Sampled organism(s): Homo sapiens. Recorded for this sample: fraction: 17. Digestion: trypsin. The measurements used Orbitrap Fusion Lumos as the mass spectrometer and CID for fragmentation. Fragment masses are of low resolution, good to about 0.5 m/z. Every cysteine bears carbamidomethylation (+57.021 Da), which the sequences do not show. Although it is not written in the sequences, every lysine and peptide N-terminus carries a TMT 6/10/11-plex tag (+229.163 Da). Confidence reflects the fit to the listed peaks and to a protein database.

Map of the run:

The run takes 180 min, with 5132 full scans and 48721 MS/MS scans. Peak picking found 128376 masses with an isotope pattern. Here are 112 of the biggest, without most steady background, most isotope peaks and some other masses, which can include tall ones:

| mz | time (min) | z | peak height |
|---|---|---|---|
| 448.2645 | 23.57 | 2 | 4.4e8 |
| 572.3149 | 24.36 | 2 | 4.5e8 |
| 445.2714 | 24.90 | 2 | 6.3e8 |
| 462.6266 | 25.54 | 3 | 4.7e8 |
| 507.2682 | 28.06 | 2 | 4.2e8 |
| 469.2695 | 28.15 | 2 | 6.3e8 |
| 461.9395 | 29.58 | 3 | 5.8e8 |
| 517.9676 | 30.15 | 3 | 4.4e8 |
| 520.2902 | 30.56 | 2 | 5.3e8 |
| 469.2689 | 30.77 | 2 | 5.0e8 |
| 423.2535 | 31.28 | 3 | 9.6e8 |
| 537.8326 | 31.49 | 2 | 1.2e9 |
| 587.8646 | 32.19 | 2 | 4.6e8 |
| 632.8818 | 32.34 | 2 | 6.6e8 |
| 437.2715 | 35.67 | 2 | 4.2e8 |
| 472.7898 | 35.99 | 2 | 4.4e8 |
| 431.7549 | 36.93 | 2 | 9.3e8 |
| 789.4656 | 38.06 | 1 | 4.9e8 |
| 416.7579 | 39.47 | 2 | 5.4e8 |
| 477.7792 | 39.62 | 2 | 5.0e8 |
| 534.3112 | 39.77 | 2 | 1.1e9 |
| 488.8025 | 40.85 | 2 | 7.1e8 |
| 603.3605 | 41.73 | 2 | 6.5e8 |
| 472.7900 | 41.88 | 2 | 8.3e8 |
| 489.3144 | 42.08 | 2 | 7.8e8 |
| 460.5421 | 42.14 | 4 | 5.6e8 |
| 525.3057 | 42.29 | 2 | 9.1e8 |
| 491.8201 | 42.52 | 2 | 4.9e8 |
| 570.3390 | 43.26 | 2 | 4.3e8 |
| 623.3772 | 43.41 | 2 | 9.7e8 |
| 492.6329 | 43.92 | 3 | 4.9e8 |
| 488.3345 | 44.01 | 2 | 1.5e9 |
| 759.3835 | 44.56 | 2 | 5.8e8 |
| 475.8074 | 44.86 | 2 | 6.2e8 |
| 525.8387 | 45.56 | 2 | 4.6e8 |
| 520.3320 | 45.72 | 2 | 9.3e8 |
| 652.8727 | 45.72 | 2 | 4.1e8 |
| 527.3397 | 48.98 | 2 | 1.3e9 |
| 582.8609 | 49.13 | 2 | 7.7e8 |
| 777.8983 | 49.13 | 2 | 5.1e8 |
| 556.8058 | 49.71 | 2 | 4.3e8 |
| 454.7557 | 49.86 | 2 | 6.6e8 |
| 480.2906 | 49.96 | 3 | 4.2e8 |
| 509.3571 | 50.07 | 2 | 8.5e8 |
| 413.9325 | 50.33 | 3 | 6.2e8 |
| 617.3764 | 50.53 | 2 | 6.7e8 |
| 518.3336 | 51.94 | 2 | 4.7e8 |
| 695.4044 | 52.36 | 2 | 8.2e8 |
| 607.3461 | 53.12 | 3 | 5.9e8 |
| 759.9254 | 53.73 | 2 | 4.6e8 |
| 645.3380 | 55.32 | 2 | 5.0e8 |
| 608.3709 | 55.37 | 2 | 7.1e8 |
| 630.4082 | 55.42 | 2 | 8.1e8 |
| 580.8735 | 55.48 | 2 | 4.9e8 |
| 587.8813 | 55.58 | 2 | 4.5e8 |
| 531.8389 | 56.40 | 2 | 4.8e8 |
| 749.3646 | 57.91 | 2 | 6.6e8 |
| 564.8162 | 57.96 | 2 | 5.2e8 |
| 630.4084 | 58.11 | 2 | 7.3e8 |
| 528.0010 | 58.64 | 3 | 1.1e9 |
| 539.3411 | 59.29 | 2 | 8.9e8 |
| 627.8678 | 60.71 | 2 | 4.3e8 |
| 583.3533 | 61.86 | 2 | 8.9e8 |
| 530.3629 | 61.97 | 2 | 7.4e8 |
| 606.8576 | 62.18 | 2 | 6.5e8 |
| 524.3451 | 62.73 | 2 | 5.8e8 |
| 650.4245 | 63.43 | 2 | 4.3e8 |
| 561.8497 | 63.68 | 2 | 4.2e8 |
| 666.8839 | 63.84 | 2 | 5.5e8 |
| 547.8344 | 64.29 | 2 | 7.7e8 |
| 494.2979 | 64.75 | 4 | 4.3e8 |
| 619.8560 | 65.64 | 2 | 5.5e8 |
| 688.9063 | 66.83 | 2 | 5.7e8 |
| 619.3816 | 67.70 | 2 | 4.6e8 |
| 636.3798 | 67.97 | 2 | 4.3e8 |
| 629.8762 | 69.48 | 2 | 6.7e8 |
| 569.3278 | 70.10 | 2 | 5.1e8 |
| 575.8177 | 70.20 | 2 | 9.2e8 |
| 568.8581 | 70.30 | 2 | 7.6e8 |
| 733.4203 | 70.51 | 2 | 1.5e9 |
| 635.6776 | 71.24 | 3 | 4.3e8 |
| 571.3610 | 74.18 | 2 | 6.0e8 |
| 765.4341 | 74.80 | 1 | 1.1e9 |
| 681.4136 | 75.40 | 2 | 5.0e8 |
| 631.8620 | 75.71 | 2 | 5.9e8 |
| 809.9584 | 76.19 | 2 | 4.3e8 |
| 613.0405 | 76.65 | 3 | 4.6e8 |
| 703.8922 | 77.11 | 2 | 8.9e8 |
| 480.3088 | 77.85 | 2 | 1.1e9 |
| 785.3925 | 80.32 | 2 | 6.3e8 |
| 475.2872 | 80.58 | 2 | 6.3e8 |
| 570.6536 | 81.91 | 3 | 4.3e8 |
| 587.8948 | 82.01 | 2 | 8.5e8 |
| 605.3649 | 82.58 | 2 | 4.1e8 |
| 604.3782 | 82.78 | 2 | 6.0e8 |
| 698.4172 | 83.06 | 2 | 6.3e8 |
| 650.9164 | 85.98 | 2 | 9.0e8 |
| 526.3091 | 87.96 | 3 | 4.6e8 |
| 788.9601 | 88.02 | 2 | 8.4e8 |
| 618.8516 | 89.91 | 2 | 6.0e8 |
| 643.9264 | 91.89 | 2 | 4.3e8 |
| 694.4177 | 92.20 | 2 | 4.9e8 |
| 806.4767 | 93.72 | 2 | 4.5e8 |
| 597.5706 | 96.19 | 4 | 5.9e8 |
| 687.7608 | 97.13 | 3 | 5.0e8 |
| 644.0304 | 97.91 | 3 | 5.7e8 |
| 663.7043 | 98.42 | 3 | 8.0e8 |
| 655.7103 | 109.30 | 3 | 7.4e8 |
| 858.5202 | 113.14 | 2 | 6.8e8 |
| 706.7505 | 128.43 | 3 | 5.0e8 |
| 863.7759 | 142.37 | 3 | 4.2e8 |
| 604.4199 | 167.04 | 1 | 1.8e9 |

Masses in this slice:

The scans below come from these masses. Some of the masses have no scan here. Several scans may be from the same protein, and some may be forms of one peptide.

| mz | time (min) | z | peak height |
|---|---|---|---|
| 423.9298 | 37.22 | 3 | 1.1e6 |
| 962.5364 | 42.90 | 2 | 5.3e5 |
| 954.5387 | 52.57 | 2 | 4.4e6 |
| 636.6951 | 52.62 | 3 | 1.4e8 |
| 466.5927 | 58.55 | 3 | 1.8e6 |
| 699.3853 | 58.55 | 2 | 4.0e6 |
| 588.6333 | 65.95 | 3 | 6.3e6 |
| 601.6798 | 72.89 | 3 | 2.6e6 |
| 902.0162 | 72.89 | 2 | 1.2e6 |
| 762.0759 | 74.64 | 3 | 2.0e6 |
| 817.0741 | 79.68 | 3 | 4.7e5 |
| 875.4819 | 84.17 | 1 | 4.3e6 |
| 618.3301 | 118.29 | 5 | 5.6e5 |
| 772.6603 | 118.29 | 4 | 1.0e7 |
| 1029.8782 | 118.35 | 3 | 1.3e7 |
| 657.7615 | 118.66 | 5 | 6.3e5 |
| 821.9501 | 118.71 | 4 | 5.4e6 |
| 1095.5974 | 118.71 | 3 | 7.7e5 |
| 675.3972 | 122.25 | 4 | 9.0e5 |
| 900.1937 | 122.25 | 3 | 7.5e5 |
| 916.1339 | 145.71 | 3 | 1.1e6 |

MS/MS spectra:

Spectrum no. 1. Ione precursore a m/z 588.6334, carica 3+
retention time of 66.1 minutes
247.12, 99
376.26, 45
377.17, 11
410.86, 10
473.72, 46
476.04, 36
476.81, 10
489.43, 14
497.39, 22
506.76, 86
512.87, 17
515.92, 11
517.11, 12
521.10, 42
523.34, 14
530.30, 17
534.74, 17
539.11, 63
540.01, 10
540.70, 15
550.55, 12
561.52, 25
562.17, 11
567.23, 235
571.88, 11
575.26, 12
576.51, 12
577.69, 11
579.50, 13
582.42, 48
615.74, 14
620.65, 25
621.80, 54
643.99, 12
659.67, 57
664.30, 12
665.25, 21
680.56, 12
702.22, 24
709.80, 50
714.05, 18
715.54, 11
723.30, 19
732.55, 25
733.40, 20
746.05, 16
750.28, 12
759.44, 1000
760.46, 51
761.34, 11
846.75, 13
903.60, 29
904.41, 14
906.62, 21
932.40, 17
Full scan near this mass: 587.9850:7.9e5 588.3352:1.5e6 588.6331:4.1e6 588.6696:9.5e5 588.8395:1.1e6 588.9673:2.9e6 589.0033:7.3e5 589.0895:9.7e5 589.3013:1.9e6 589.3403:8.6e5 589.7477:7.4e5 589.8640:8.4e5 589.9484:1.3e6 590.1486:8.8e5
Peptide: not identified

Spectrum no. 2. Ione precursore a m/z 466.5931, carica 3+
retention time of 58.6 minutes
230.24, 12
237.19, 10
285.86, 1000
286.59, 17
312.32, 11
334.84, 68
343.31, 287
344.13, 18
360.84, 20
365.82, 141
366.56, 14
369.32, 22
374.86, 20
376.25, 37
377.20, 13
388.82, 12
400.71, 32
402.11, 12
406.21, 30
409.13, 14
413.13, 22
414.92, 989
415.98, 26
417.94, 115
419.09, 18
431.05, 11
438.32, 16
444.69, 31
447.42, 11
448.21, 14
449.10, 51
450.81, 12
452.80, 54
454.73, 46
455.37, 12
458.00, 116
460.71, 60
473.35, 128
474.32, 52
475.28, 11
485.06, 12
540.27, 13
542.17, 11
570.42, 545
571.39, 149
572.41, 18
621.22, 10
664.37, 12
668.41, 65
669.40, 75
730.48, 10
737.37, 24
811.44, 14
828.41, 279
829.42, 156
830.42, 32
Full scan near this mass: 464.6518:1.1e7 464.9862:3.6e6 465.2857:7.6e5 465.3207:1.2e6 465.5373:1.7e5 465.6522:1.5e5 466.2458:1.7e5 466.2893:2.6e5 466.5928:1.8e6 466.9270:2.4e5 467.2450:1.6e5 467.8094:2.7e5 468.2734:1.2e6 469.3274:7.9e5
Peptide: YFQCPPK
Conf.: 99%
Could also be: n/a
Protein: CAP-Gly domain-containing linker protein 2 (CLIP2, Q9UDT6)
Fragment assignments: 285.86 y3(2+); 365.82 y4(2+); 376.25 y1; 377.20 y1+i; 414.92 b4(2+); 460.71 parent-H2O(3+); 473.35 y2; 474.32 y2+i; 570.42 y3; 571.39 y3+i; 668.41 b3; 828.41 b4; 829.42 b4+i

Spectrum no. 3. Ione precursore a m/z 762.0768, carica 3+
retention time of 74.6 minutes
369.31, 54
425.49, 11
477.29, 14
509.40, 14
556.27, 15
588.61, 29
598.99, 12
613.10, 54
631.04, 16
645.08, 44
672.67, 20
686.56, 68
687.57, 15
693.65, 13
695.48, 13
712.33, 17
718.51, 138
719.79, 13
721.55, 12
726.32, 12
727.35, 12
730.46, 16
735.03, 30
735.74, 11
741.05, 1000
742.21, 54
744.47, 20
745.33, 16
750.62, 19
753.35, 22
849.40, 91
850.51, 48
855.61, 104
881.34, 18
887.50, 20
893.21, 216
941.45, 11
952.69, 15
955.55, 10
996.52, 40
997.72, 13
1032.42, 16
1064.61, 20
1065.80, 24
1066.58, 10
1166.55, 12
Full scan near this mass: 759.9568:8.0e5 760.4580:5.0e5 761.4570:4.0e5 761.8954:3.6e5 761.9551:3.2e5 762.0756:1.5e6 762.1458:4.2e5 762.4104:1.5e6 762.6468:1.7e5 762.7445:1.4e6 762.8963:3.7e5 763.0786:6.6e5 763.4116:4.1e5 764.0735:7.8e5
Peptide: KGPM(ox)ETGLFPGSNATFR
Conf.: 90%
Could also be: n/a
Protein: tRNA N(3)-cytidine methyltransferase METTL8, mitochondrial (METTL8, Q9H825)
Fragment assignments: 588.61 b7(2+); 645.08 b8(2+); 718.51 b9(2+); 849.40 y8 or y16(2+); 996.52 y9

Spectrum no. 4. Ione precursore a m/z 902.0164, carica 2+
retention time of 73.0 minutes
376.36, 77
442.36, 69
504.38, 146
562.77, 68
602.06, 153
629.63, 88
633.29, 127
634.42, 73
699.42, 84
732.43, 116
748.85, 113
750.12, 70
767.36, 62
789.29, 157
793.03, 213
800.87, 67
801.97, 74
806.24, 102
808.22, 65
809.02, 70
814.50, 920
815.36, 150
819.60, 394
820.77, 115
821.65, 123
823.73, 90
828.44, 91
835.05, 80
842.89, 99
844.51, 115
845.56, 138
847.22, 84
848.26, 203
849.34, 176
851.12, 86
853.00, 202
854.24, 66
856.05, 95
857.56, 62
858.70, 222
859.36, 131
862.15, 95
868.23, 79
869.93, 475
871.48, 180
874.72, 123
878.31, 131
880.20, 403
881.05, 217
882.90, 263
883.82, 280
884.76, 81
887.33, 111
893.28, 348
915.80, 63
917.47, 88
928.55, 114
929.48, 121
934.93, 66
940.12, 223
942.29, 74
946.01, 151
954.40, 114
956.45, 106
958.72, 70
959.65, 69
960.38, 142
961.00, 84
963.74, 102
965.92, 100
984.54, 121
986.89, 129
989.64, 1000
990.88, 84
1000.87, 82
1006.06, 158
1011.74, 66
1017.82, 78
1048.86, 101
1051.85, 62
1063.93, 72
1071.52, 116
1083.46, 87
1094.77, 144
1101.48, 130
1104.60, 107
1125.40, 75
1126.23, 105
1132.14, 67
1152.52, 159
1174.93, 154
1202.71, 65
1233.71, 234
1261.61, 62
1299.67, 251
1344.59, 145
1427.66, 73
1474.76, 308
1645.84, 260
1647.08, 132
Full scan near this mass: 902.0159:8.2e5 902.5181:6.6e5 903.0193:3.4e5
Peptide: VIQEDGLSVEQK
Conf.: 99%
Could also be: n/a
Protein: Dynein axonemal assembly factor 9 (DNAAF9, Q5TEA3)
Fragment assignments: 376.36 y1; 442.36 b2; 504.38 y2; 633.29 y3; 699.42 b4; 732.43 y4; 814.50 b5; 815.36 b5+i; 819.60 y5; 820.77 y5+i; 871.48 b6; 893.28 parent-H2O(2+); 984.54 b7; 989.64 y7; 1071.52 b8; 1104.60 y8; 1233.71 y9; 1299.67 b10; 1427.66 b11; 1474.76 y11

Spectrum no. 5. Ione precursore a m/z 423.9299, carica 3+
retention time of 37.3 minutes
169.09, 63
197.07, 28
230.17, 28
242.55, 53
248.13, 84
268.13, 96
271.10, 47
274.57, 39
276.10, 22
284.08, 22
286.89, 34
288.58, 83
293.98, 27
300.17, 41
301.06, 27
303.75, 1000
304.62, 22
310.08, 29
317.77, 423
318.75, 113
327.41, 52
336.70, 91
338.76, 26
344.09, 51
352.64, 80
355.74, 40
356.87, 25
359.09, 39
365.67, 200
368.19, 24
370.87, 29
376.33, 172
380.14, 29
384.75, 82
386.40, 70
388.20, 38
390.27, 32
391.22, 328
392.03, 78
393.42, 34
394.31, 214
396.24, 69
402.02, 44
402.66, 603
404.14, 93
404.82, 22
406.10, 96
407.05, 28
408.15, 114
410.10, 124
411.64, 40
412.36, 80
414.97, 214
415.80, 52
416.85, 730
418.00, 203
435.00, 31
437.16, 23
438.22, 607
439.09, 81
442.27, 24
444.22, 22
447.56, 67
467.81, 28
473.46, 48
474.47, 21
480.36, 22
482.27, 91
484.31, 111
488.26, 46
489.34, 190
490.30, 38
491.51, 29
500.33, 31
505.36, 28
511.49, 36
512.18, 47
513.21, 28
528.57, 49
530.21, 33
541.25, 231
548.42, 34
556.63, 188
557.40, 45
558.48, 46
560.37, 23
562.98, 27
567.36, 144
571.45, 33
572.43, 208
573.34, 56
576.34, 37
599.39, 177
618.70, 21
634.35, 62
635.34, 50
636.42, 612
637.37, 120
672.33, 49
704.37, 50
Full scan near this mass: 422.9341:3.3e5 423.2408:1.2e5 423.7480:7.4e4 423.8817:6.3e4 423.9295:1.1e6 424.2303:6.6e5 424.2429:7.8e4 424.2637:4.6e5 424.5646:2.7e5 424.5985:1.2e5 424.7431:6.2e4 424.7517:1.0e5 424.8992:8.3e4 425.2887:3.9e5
Peptide: AHPVM(ox)LK
Conf.: 99%
Could also be: n/a
Protein: General transcription factor IIH subunit 4 (GTF2H4, Q92759)
Fragment assignments: 268.13 b3(2+); 317.77 b4(2+); 376.33 y1; 391.22 b5(2+); 416.85 y5(2+); 438.22 b2; 439.09 b2+i; 489.34 y2; 490.30 y2+i; 634.35 b4; 636.42 y3; 637.37 y3+i

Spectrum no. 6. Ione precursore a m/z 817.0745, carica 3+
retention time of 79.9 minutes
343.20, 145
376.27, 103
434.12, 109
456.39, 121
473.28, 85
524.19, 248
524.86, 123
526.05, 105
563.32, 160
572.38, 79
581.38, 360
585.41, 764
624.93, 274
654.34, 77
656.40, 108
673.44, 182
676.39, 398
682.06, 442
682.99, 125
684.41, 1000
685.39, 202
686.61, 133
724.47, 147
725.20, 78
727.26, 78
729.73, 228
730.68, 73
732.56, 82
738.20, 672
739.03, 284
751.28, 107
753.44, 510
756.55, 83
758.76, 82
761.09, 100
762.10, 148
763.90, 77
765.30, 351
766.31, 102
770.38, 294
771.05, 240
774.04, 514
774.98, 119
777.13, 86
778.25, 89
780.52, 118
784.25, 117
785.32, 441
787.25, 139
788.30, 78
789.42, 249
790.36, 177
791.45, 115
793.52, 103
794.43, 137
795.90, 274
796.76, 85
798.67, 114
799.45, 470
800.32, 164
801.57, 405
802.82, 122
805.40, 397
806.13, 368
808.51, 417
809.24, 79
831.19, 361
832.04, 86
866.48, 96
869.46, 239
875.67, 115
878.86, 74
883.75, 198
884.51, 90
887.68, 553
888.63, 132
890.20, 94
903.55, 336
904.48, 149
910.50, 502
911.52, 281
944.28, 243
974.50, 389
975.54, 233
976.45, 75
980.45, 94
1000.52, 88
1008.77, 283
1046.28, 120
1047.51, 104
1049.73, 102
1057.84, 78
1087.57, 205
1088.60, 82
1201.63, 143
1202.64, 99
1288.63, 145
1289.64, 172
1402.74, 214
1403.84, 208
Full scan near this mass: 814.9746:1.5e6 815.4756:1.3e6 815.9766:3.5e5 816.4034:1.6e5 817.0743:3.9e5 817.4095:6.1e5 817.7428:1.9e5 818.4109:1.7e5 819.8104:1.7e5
Peptide: EGGPNPEHNSNLANILEVCR
Conf.: 99%
Could also be: n/a
Protein: Translational activator of cytochrome c oxidase 1 (TACO1, Q9BSH4)
Fragment assignments: 434.12 y3; 473.28 b3; 563.32 y4; 581.38 b9(2+); 624.93 b10(2+); 656.40 a5; 676.39 y5; 682.06 b11(2+); 684.41 b5; 685.39 b5+i; 738.20 b12(2+); 770.38 y13(2+); 774.04 b13(2+); 789.42 y6; 831.19 b14(2+); 883.75 y15(2+); 887.68 b15(2+); 903.55 y7; 904.48 y7+i; 910.50 b7; 911.52 b7+i; 944.28 b16(2+); 974.50 y8; 975.54 y8+i; 1008.77 b17(2+) or y18-H2O(2+); 1046.28 y19(2+); 1087.57 y9; 1088.60 y9+i; 1201.63 y10; 1202.64 y10+i; 1288.63 y11; 1402.74 y12; 1403.84 y12+i

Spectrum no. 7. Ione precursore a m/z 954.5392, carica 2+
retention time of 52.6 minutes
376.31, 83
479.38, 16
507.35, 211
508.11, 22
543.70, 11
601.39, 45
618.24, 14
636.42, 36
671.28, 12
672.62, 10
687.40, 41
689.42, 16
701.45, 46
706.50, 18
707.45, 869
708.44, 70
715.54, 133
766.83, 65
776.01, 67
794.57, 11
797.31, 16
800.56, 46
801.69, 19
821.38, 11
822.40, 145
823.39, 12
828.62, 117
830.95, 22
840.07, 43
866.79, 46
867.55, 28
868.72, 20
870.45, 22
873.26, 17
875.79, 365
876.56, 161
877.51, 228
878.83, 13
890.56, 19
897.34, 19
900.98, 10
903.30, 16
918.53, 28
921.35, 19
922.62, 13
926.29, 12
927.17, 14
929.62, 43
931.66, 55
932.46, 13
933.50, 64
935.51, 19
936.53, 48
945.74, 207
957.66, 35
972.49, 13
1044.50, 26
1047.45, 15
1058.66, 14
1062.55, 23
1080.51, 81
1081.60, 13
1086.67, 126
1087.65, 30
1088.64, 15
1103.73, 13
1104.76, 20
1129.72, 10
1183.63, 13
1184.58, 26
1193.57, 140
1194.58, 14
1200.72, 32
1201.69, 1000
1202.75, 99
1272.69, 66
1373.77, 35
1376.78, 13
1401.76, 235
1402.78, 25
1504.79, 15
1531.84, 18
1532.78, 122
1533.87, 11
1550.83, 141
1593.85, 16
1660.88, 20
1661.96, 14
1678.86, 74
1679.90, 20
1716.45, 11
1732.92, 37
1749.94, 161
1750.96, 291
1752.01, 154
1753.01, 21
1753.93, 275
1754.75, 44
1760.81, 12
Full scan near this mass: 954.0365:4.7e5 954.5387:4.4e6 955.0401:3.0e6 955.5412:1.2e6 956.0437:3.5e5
Peptide: QKLEEDAEMK
Conf.: 99%
Could also be: n/a
Protein: Lupus La protein (SSB, P05455)
Fragment assignments: 376.31 y1; 507.35 y2; 601.39 b6(2+); 636.42 y3; 687.40 a2; 701.45 b8(2+); 707.45 y4; 708.44 y4+i; 715.54 b2; 776.01 y9(2+); 800.56 a3; 822.40 y5; 823.39 y5+i; 828.62 b3; 929.62 a4; 933.50 y6-H2O; 945.74 parent-H2O(2+); 957.66 b4; 1062.55 y7-H2O; 1080.51 y7; 1081.60 y7+i; 1086.67 b5; 1087.65 b5+i; 1184.58 b6-NH3; 1193.57 y8; 1194.58 y8+i; 1201.69 b6; 1202.75 b6+i; 1272.69 b7; 1373.77 a8; 1401.76 b8; 1402.78 b8+i; 1532.78 b9; 1550.83 y9

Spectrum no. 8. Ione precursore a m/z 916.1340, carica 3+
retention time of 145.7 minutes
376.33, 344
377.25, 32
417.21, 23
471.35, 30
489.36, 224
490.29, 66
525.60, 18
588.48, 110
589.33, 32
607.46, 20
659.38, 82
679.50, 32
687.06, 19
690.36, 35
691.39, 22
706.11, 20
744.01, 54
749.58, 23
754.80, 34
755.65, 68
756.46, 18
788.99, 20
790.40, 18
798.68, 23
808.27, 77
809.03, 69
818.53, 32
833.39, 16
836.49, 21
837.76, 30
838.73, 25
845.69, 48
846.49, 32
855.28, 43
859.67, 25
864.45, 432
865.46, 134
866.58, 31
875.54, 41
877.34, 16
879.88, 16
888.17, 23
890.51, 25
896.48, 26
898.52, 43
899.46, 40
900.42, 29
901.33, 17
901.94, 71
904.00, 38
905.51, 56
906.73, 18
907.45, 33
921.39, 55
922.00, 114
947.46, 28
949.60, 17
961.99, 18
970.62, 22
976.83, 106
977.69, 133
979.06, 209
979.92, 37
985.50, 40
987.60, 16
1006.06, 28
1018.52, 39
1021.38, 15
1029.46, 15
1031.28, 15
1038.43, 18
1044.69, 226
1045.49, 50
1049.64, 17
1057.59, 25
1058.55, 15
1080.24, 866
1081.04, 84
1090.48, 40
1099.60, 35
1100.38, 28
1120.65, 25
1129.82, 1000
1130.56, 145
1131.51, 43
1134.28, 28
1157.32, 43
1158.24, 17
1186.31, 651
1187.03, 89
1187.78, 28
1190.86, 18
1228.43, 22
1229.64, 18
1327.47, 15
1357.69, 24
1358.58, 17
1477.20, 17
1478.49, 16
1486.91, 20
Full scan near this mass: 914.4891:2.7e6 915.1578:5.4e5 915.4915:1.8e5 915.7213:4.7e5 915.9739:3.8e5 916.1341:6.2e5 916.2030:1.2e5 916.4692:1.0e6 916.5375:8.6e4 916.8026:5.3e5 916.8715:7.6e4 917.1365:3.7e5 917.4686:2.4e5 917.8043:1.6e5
Peptide: YYQSEEQAEEELLDMAVLK
Conf.: 90%
Could also be: n/a
Protein: DNA replication licensing factor MCM4 (MCM4, P33991)
Fragment assignments: 376.33 y1; 377.25 y1+i; 471.35 y2-H2O; 489.36 y2; 490.29 y2+i; 588.48 y3; 589.33 y3+i; 659.38 y4; 679.50 b9(2+); 744.01 b10(2+); 859.67 y13(2+); 905.51 y6; 921.39 b13(2+); 979.06 b14(2+); 1018.52 y7; 1044.69 b15(2+); 1080.24 b16(2+); 1129.82 b17(2+); 1186.31 b18(2+); 1357.69 b9; 1358.58 b9+i

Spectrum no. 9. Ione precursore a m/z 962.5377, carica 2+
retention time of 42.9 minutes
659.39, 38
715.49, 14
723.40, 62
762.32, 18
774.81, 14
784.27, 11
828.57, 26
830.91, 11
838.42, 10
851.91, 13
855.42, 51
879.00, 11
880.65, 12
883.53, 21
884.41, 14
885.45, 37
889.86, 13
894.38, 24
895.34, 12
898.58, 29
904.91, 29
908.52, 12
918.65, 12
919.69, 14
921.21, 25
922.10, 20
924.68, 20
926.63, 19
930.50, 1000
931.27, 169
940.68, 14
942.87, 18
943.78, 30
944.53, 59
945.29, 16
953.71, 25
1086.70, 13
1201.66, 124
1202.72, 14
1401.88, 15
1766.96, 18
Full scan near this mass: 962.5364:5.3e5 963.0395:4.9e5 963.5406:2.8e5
Relative to scan 7, the neutral mass is about 16.00 Da heavier. The peaks in common include scan 7's b3, b5 and b6. Shifted by that mass: that scan's y4 to 723.40.
Peptide: QKLEEDAEM(ox)K
Conf.: 90%
Could also be: n/a
Protein: Lupus La protein (SSB, P05455)
Fragment assignments: 723.40 y4; 828.57 b3; 953.71 parent-H2O(2+); 1086.70 b5; 1201.66 b6; 1202.72 b6+i

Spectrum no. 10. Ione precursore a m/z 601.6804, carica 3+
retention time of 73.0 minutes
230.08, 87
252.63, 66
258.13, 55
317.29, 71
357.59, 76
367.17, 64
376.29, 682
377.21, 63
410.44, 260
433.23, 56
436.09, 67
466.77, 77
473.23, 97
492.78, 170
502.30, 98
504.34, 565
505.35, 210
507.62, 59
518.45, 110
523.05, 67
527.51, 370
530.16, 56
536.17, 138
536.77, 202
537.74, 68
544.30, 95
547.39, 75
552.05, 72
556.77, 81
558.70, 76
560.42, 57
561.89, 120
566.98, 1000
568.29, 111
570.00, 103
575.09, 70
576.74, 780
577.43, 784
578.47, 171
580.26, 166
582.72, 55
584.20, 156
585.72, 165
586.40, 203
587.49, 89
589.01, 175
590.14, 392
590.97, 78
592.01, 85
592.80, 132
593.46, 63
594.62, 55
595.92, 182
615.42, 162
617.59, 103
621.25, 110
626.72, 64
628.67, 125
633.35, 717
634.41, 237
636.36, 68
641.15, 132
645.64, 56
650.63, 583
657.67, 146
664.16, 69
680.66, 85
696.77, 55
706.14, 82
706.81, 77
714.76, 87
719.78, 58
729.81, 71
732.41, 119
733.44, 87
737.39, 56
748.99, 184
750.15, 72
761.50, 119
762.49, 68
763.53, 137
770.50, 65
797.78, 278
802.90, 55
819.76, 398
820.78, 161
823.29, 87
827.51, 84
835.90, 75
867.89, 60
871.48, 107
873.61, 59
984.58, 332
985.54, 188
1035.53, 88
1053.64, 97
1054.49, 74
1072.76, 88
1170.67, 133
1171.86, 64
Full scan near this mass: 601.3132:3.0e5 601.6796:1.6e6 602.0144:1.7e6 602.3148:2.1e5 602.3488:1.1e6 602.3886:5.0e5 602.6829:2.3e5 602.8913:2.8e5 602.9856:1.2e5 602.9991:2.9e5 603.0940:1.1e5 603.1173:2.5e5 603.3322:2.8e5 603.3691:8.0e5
Same neutral mass as scan 4, in a different charge state and at about the same time. Shared peaks include scan 4's b6, b7, y1, y2, y3 and y4.
Peptide: VIQEDGLSVEQK
Conf.: 99%
Could also be: n/a
Protein: Dynein axonemal assembly factor 9 (DNAAF9, Q5TEA3)
Fragment assignments: 317.29 y3(2+); 376.29 y1; 377.21 y1+i; 410.44 y5(2+); 466.77 y6(2+); 492.78 b7(2+); 504.34 y2; 505.35 y2+i; 527.51 b8-H2O(2+); 536.77 b8(2+); 576.74 b9-H2O(2+); 595.92 parent-H2O(3+); 615.42 y3-H2O; 617.59 y9(2+); 633.35 y3; 634.41 y3+i; 650.63 b10(2+); 732.41 y4; 871.48 b6; 984.58 b7; 985.54 b7+i; 1053.64 b8-H2O; 1054.49 b8-H2O+i; 1170.67 b9; 1171.86 b9+i

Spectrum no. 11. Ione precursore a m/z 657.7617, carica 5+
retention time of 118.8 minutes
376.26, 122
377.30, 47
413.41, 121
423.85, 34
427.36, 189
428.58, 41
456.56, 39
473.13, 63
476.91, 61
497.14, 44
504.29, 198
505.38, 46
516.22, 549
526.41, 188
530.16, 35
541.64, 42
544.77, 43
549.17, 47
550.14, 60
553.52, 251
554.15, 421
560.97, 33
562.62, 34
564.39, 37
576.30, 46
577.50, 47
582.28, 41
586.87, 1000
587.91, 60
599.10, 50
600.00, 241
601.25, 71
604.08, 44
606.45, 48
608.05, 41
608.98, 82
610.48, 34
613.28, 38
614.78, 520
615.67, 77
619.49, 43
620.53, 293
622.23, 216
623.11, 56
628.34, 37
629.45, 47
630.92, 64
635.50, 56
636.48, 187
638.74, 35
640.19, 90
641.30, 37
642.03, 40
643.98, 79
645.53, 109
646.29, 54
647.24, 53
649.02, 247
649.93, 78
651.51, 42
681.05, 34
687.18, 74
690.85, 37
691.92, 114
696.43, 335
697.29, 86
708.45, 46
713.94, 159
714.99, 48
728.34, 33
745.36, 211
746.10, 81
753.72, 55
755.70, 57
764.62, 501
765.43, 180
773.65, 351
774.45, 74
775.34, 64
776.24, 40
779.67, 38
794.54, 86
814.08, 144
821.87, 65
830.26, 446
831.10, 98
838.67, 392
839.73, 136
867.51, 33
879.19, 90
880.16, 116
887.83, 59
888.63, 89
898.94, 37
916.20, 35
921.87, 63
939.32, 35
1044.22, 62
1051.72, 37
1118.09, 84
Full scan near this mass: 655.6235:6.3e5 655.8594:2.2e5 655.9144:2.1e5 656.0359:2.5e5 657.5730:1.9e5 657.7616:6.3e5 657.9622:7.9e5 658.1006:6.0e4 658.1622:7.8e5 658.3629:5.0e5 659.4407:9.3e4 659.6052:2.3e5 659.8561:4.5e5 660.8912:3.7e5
Peptide: KLTAGEACAQGLVTEVFPDSTFQK
Conf.: 99%
Could also be: n/a
Protein: Enoyl-CoA delta isomerase 2 (ECI2, O75521)
Fragment assignments: 376.26 y1; 504.29 y2; 505.38 y2+i; 526.41 y7(2+); 600.00 y8(2+); 645.53 b8(2+); 651.51 y3; 713.94 y10(2+); 764.62 y11(2+); 773.65 a3 or b11(2+); 814.08 y12(2+); 830.26 b12(2+); 1118.09 b17(2+)

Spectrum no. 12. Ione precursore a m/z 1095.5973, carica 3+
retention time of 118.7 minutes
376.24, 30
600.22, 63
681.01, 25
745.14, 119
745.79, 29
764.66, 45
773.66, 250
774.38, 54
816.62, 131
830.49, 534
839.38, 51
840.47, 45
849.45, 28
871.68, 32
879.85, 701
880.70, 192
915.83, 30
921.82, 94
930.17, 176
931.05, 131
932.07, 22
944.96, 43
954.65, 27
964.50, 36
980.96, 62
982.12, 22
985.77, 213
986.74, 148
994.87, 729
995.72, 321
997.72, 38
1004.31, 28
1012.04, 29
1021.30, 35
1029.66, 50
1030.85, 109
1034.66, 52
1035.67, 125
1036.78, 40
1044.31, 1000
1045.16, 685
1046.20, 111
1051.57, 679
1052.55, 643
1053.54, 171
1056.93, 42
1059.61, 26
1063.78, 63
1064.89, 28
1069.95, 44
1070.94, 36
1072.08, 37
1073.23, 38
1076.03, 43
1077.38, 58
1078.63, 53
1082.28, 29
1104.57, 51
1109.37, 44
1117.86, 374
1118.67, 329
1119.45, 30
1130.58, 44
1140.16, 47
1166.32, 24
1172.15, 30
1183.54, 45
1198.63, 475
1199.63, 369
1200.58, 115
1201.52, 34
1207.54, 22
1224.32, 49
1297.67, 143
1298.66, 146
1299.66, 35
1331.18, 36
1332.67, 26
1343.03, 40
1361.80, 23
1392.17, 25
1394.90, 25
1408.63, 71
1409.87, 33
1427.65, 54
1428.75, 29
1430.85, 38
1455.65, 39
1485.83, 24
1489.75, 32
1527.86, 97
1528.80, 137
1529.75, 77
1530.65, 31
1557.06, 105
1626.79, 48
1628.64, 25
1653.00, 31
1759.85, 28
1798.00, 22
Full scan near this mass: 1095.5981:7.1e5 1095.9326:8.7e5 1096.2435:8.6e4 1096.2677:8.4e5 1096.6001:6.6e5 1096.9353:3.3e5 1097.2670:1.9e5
Peptide: KLTAGEACAQGLVTEVFPDSTFQK
Conf.: 99%
Could also be: n/a
Protein: Enoyl-CoA delta isomerase 2 (ECI2, O75521)
Fragment assignments: 376.24 y1; 745.14 b10(2+); 773.66 b11(2+) or a3; 839.38 y5; 879.85 b13(2+); 930.17 b14(2+); 985.77 b15-H2O(2+); 994.87 b15(2+); 1044.31 b16(2+); 1051.57 y7; 1078.63 y17(2+); 1117.86 b17(2+); 1166.32 b18(2+); 1198.63 y8; 1199.63 y8+i; 1297.67 y9; 1298.66 y9+i; 1527.86 y11; 1528.80 b11-NH3; 1529.75 b11-NH3+i; 1626.79 y12

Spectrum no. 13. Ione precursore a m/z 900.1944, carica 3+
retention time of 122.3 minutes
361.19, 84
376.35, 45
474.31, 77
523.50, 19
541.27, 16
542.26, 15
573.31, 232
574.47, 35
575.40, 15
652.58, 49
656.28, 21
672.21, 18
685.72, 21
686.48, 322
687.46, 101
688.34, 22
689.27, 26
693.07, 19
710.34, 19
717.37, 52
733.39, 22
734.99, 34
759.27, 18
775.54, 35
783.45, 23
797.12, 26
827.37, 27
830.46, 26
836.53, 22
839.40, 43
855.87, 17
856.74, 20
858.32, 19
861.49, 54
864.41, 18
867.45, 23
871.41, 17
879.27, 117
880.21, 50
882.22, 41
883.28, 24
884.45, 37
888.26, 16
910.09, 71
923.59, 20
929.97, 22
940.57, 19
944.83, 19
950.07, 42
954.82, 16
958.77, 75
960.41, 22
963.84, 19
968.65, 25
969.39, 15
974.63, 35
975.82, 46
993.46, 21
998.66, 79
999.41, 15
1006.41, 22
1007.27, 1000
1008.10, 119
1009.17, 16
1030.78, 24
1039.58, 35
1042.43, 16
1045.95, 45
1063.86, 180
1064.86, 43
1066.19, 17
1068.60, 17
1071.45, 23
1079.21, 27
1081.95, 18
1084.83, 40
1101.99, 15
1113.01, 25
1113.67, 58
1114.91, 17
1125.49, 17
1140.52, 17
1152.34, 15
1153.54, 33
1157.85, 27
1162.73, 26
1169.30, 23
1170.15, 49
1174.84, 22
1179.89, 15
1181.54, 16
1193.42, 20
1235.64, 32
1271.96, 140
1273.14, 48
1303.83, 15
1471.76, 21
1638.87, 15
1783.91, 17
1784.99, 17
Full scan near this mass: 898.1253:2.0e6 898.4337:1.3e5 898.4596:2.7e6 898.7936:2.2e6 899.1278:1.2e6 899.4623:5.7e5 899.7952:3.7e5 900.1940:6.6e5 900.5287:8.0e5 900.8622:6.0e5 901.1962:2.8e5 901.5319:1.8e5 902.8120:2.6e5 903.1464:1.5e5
Peptide: MLVIPPGLSEEEEALQKK
Conf.: 99%
Could also be: n/a
Protein: Negative elongation factor E (NELFE, P18615)
Fragment assignments: 361.19 b1; 376.35 y1; 474.31 b2; 573.31 b3; 574.47 b3+i; 652.58 y7(2+); 686.48 b4; 687.46 b4+i; 733.39 y2; 783.45 b5; 861.49 y3; 910.09 y12(2+); 958.77 y13(2+); 1007.27 y14(2+); 1063.86 y15(2+); 1174.84 y6

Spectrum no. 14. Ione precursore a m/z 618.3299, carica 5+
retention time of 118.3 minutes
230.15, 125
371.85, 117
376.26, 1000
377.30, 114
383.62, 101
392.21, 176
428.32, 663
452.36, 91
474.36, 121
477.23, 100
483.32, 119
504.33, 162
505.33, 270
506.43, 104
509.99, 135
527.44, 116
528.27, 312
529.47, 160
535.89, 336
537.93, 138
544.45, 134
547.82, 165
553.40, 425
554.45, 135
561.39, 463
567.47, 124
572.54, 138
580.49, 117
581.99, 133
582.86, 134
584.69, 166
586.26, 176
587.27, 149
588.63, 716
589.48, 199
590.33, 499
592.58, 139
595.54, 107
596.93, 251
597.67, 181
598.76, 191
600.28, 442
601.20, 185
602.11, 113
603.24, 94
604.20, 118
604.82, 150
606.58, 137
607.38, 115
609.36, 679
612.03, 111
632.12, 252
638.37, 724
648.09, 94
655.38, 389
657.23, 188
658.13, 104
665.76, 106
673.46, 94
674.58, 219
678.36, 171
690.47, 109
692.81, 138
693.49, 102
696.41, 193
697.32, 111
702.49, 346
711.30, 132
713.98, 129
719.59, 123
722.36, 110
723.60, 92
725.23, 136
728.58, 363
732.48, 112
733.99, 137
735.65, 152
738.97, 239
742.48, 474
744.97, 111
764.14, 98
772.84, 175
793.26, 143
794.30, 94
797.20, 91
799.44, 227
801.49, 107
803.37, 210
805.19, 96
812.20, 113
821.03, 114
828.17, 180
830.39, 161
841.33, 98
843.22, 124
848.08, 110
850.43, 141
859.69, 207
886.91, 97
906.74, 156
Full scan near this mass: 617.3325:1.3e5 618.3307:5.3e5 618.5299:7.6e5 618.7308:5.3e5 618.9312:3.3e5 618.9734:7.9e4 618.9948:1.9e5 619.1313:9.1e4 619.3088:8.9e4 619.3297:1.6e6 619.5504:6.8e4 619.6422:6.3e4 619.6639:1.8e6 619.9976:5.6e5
Peptide: GLQVDLQSDGAAAEDIVASEQSLGQK
Conf.: 90%
Could also be: n/a
Protein: DNA replication licensing factor MCM4 (MCM4, P33991)
Fragment assignments: 376.26 y1; 377.30 y1+i; 504.33 y2; 528.27 b3; 553.40 y8(2+); 561.39 y3; 638.37 y10(2+); 728.58 b13(2+); 742.48 b5; 850.43 b15(2+)

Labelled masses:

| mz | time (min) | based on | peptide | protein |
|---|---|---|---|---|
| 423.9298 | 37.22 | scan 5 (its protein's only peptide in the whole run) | AHPVM(ox)LK | GTF2H4 (rests on one peptide) |
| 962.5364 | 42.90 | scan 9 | QKLEEDAEM(ox)K | SSB |
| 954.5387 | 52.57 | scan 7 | QKLEEDAEMK | SSB |
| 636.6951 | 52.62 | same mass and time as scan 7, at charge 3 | QKLEEDAEMK | SSB |
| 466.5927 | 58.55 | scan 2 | YFQCPPK | CLIP2 |
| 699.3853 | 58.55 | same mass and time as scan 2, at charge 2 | YFQCPPK | CLIP2 |
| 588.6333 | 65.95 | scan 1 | not assigned | - |
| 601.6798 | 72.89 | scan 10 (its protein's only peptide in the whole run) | VIQEDGLSVEQK | DNAAF9 (rests on one peptide) |
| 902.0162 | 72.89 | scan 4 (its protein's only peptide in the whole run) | VIQEDGLSVEQK | DNAAF9 (rests on one peptide) |
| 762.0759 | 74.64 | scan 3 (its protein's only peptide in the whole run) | KGPM(ox)ETGLFPGSNATFR | METTL8 (rests on one peptide) |
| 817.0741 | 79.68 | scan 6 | EGGPNPEHNSNLANILEVCR | TACO1 |
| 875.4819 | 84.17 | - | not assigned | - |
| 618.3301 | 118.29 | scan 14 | GLQVDLQSDGAAAEDIVASEQSLGQK | MCM4 |
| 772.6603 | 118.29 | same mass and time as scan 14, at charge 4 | GLQVDLQSDGAAAEDIVASEQSLGQK | MCM4 |
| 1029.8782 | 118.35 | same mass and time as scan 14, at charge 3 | GLQVDLQSDGAAAEDIVASEQSLGQK | MCM4 |
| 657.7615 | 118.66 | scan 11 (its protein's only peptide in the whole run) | KLTAGEACAQGLVTEVFPDSTFQK | ECI2 (rests on one peptide) |
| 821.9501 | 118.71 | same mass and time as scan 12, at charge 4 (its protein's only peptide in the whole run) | KLTAGEACAQGLVTEVFPDSTFQK | ECI2 (rests on one peptide) |
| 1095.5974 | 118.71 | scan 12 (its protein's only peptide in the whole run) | KLTAGEACAQGLVTEVFPDSTFQK | ECI2 (rests on one peptide) |
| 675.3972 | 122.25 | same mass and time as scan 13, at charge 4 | MLVIPPGLSEEEEALQKK | NELFE |
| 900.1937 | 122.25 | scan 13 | MLVIPPGLSEEEEALQKK | NELFE |
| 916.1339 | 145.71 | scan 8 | YYQSEEQAEEELLDMAVLK | MCM4 |

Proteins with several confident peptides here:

- Scans 8 and 14: 2 peptides of DNA replication licensing factor MCM4 (MCM4, P33991). These scans cover residues 124-149 and 670-688 of its 863 residues.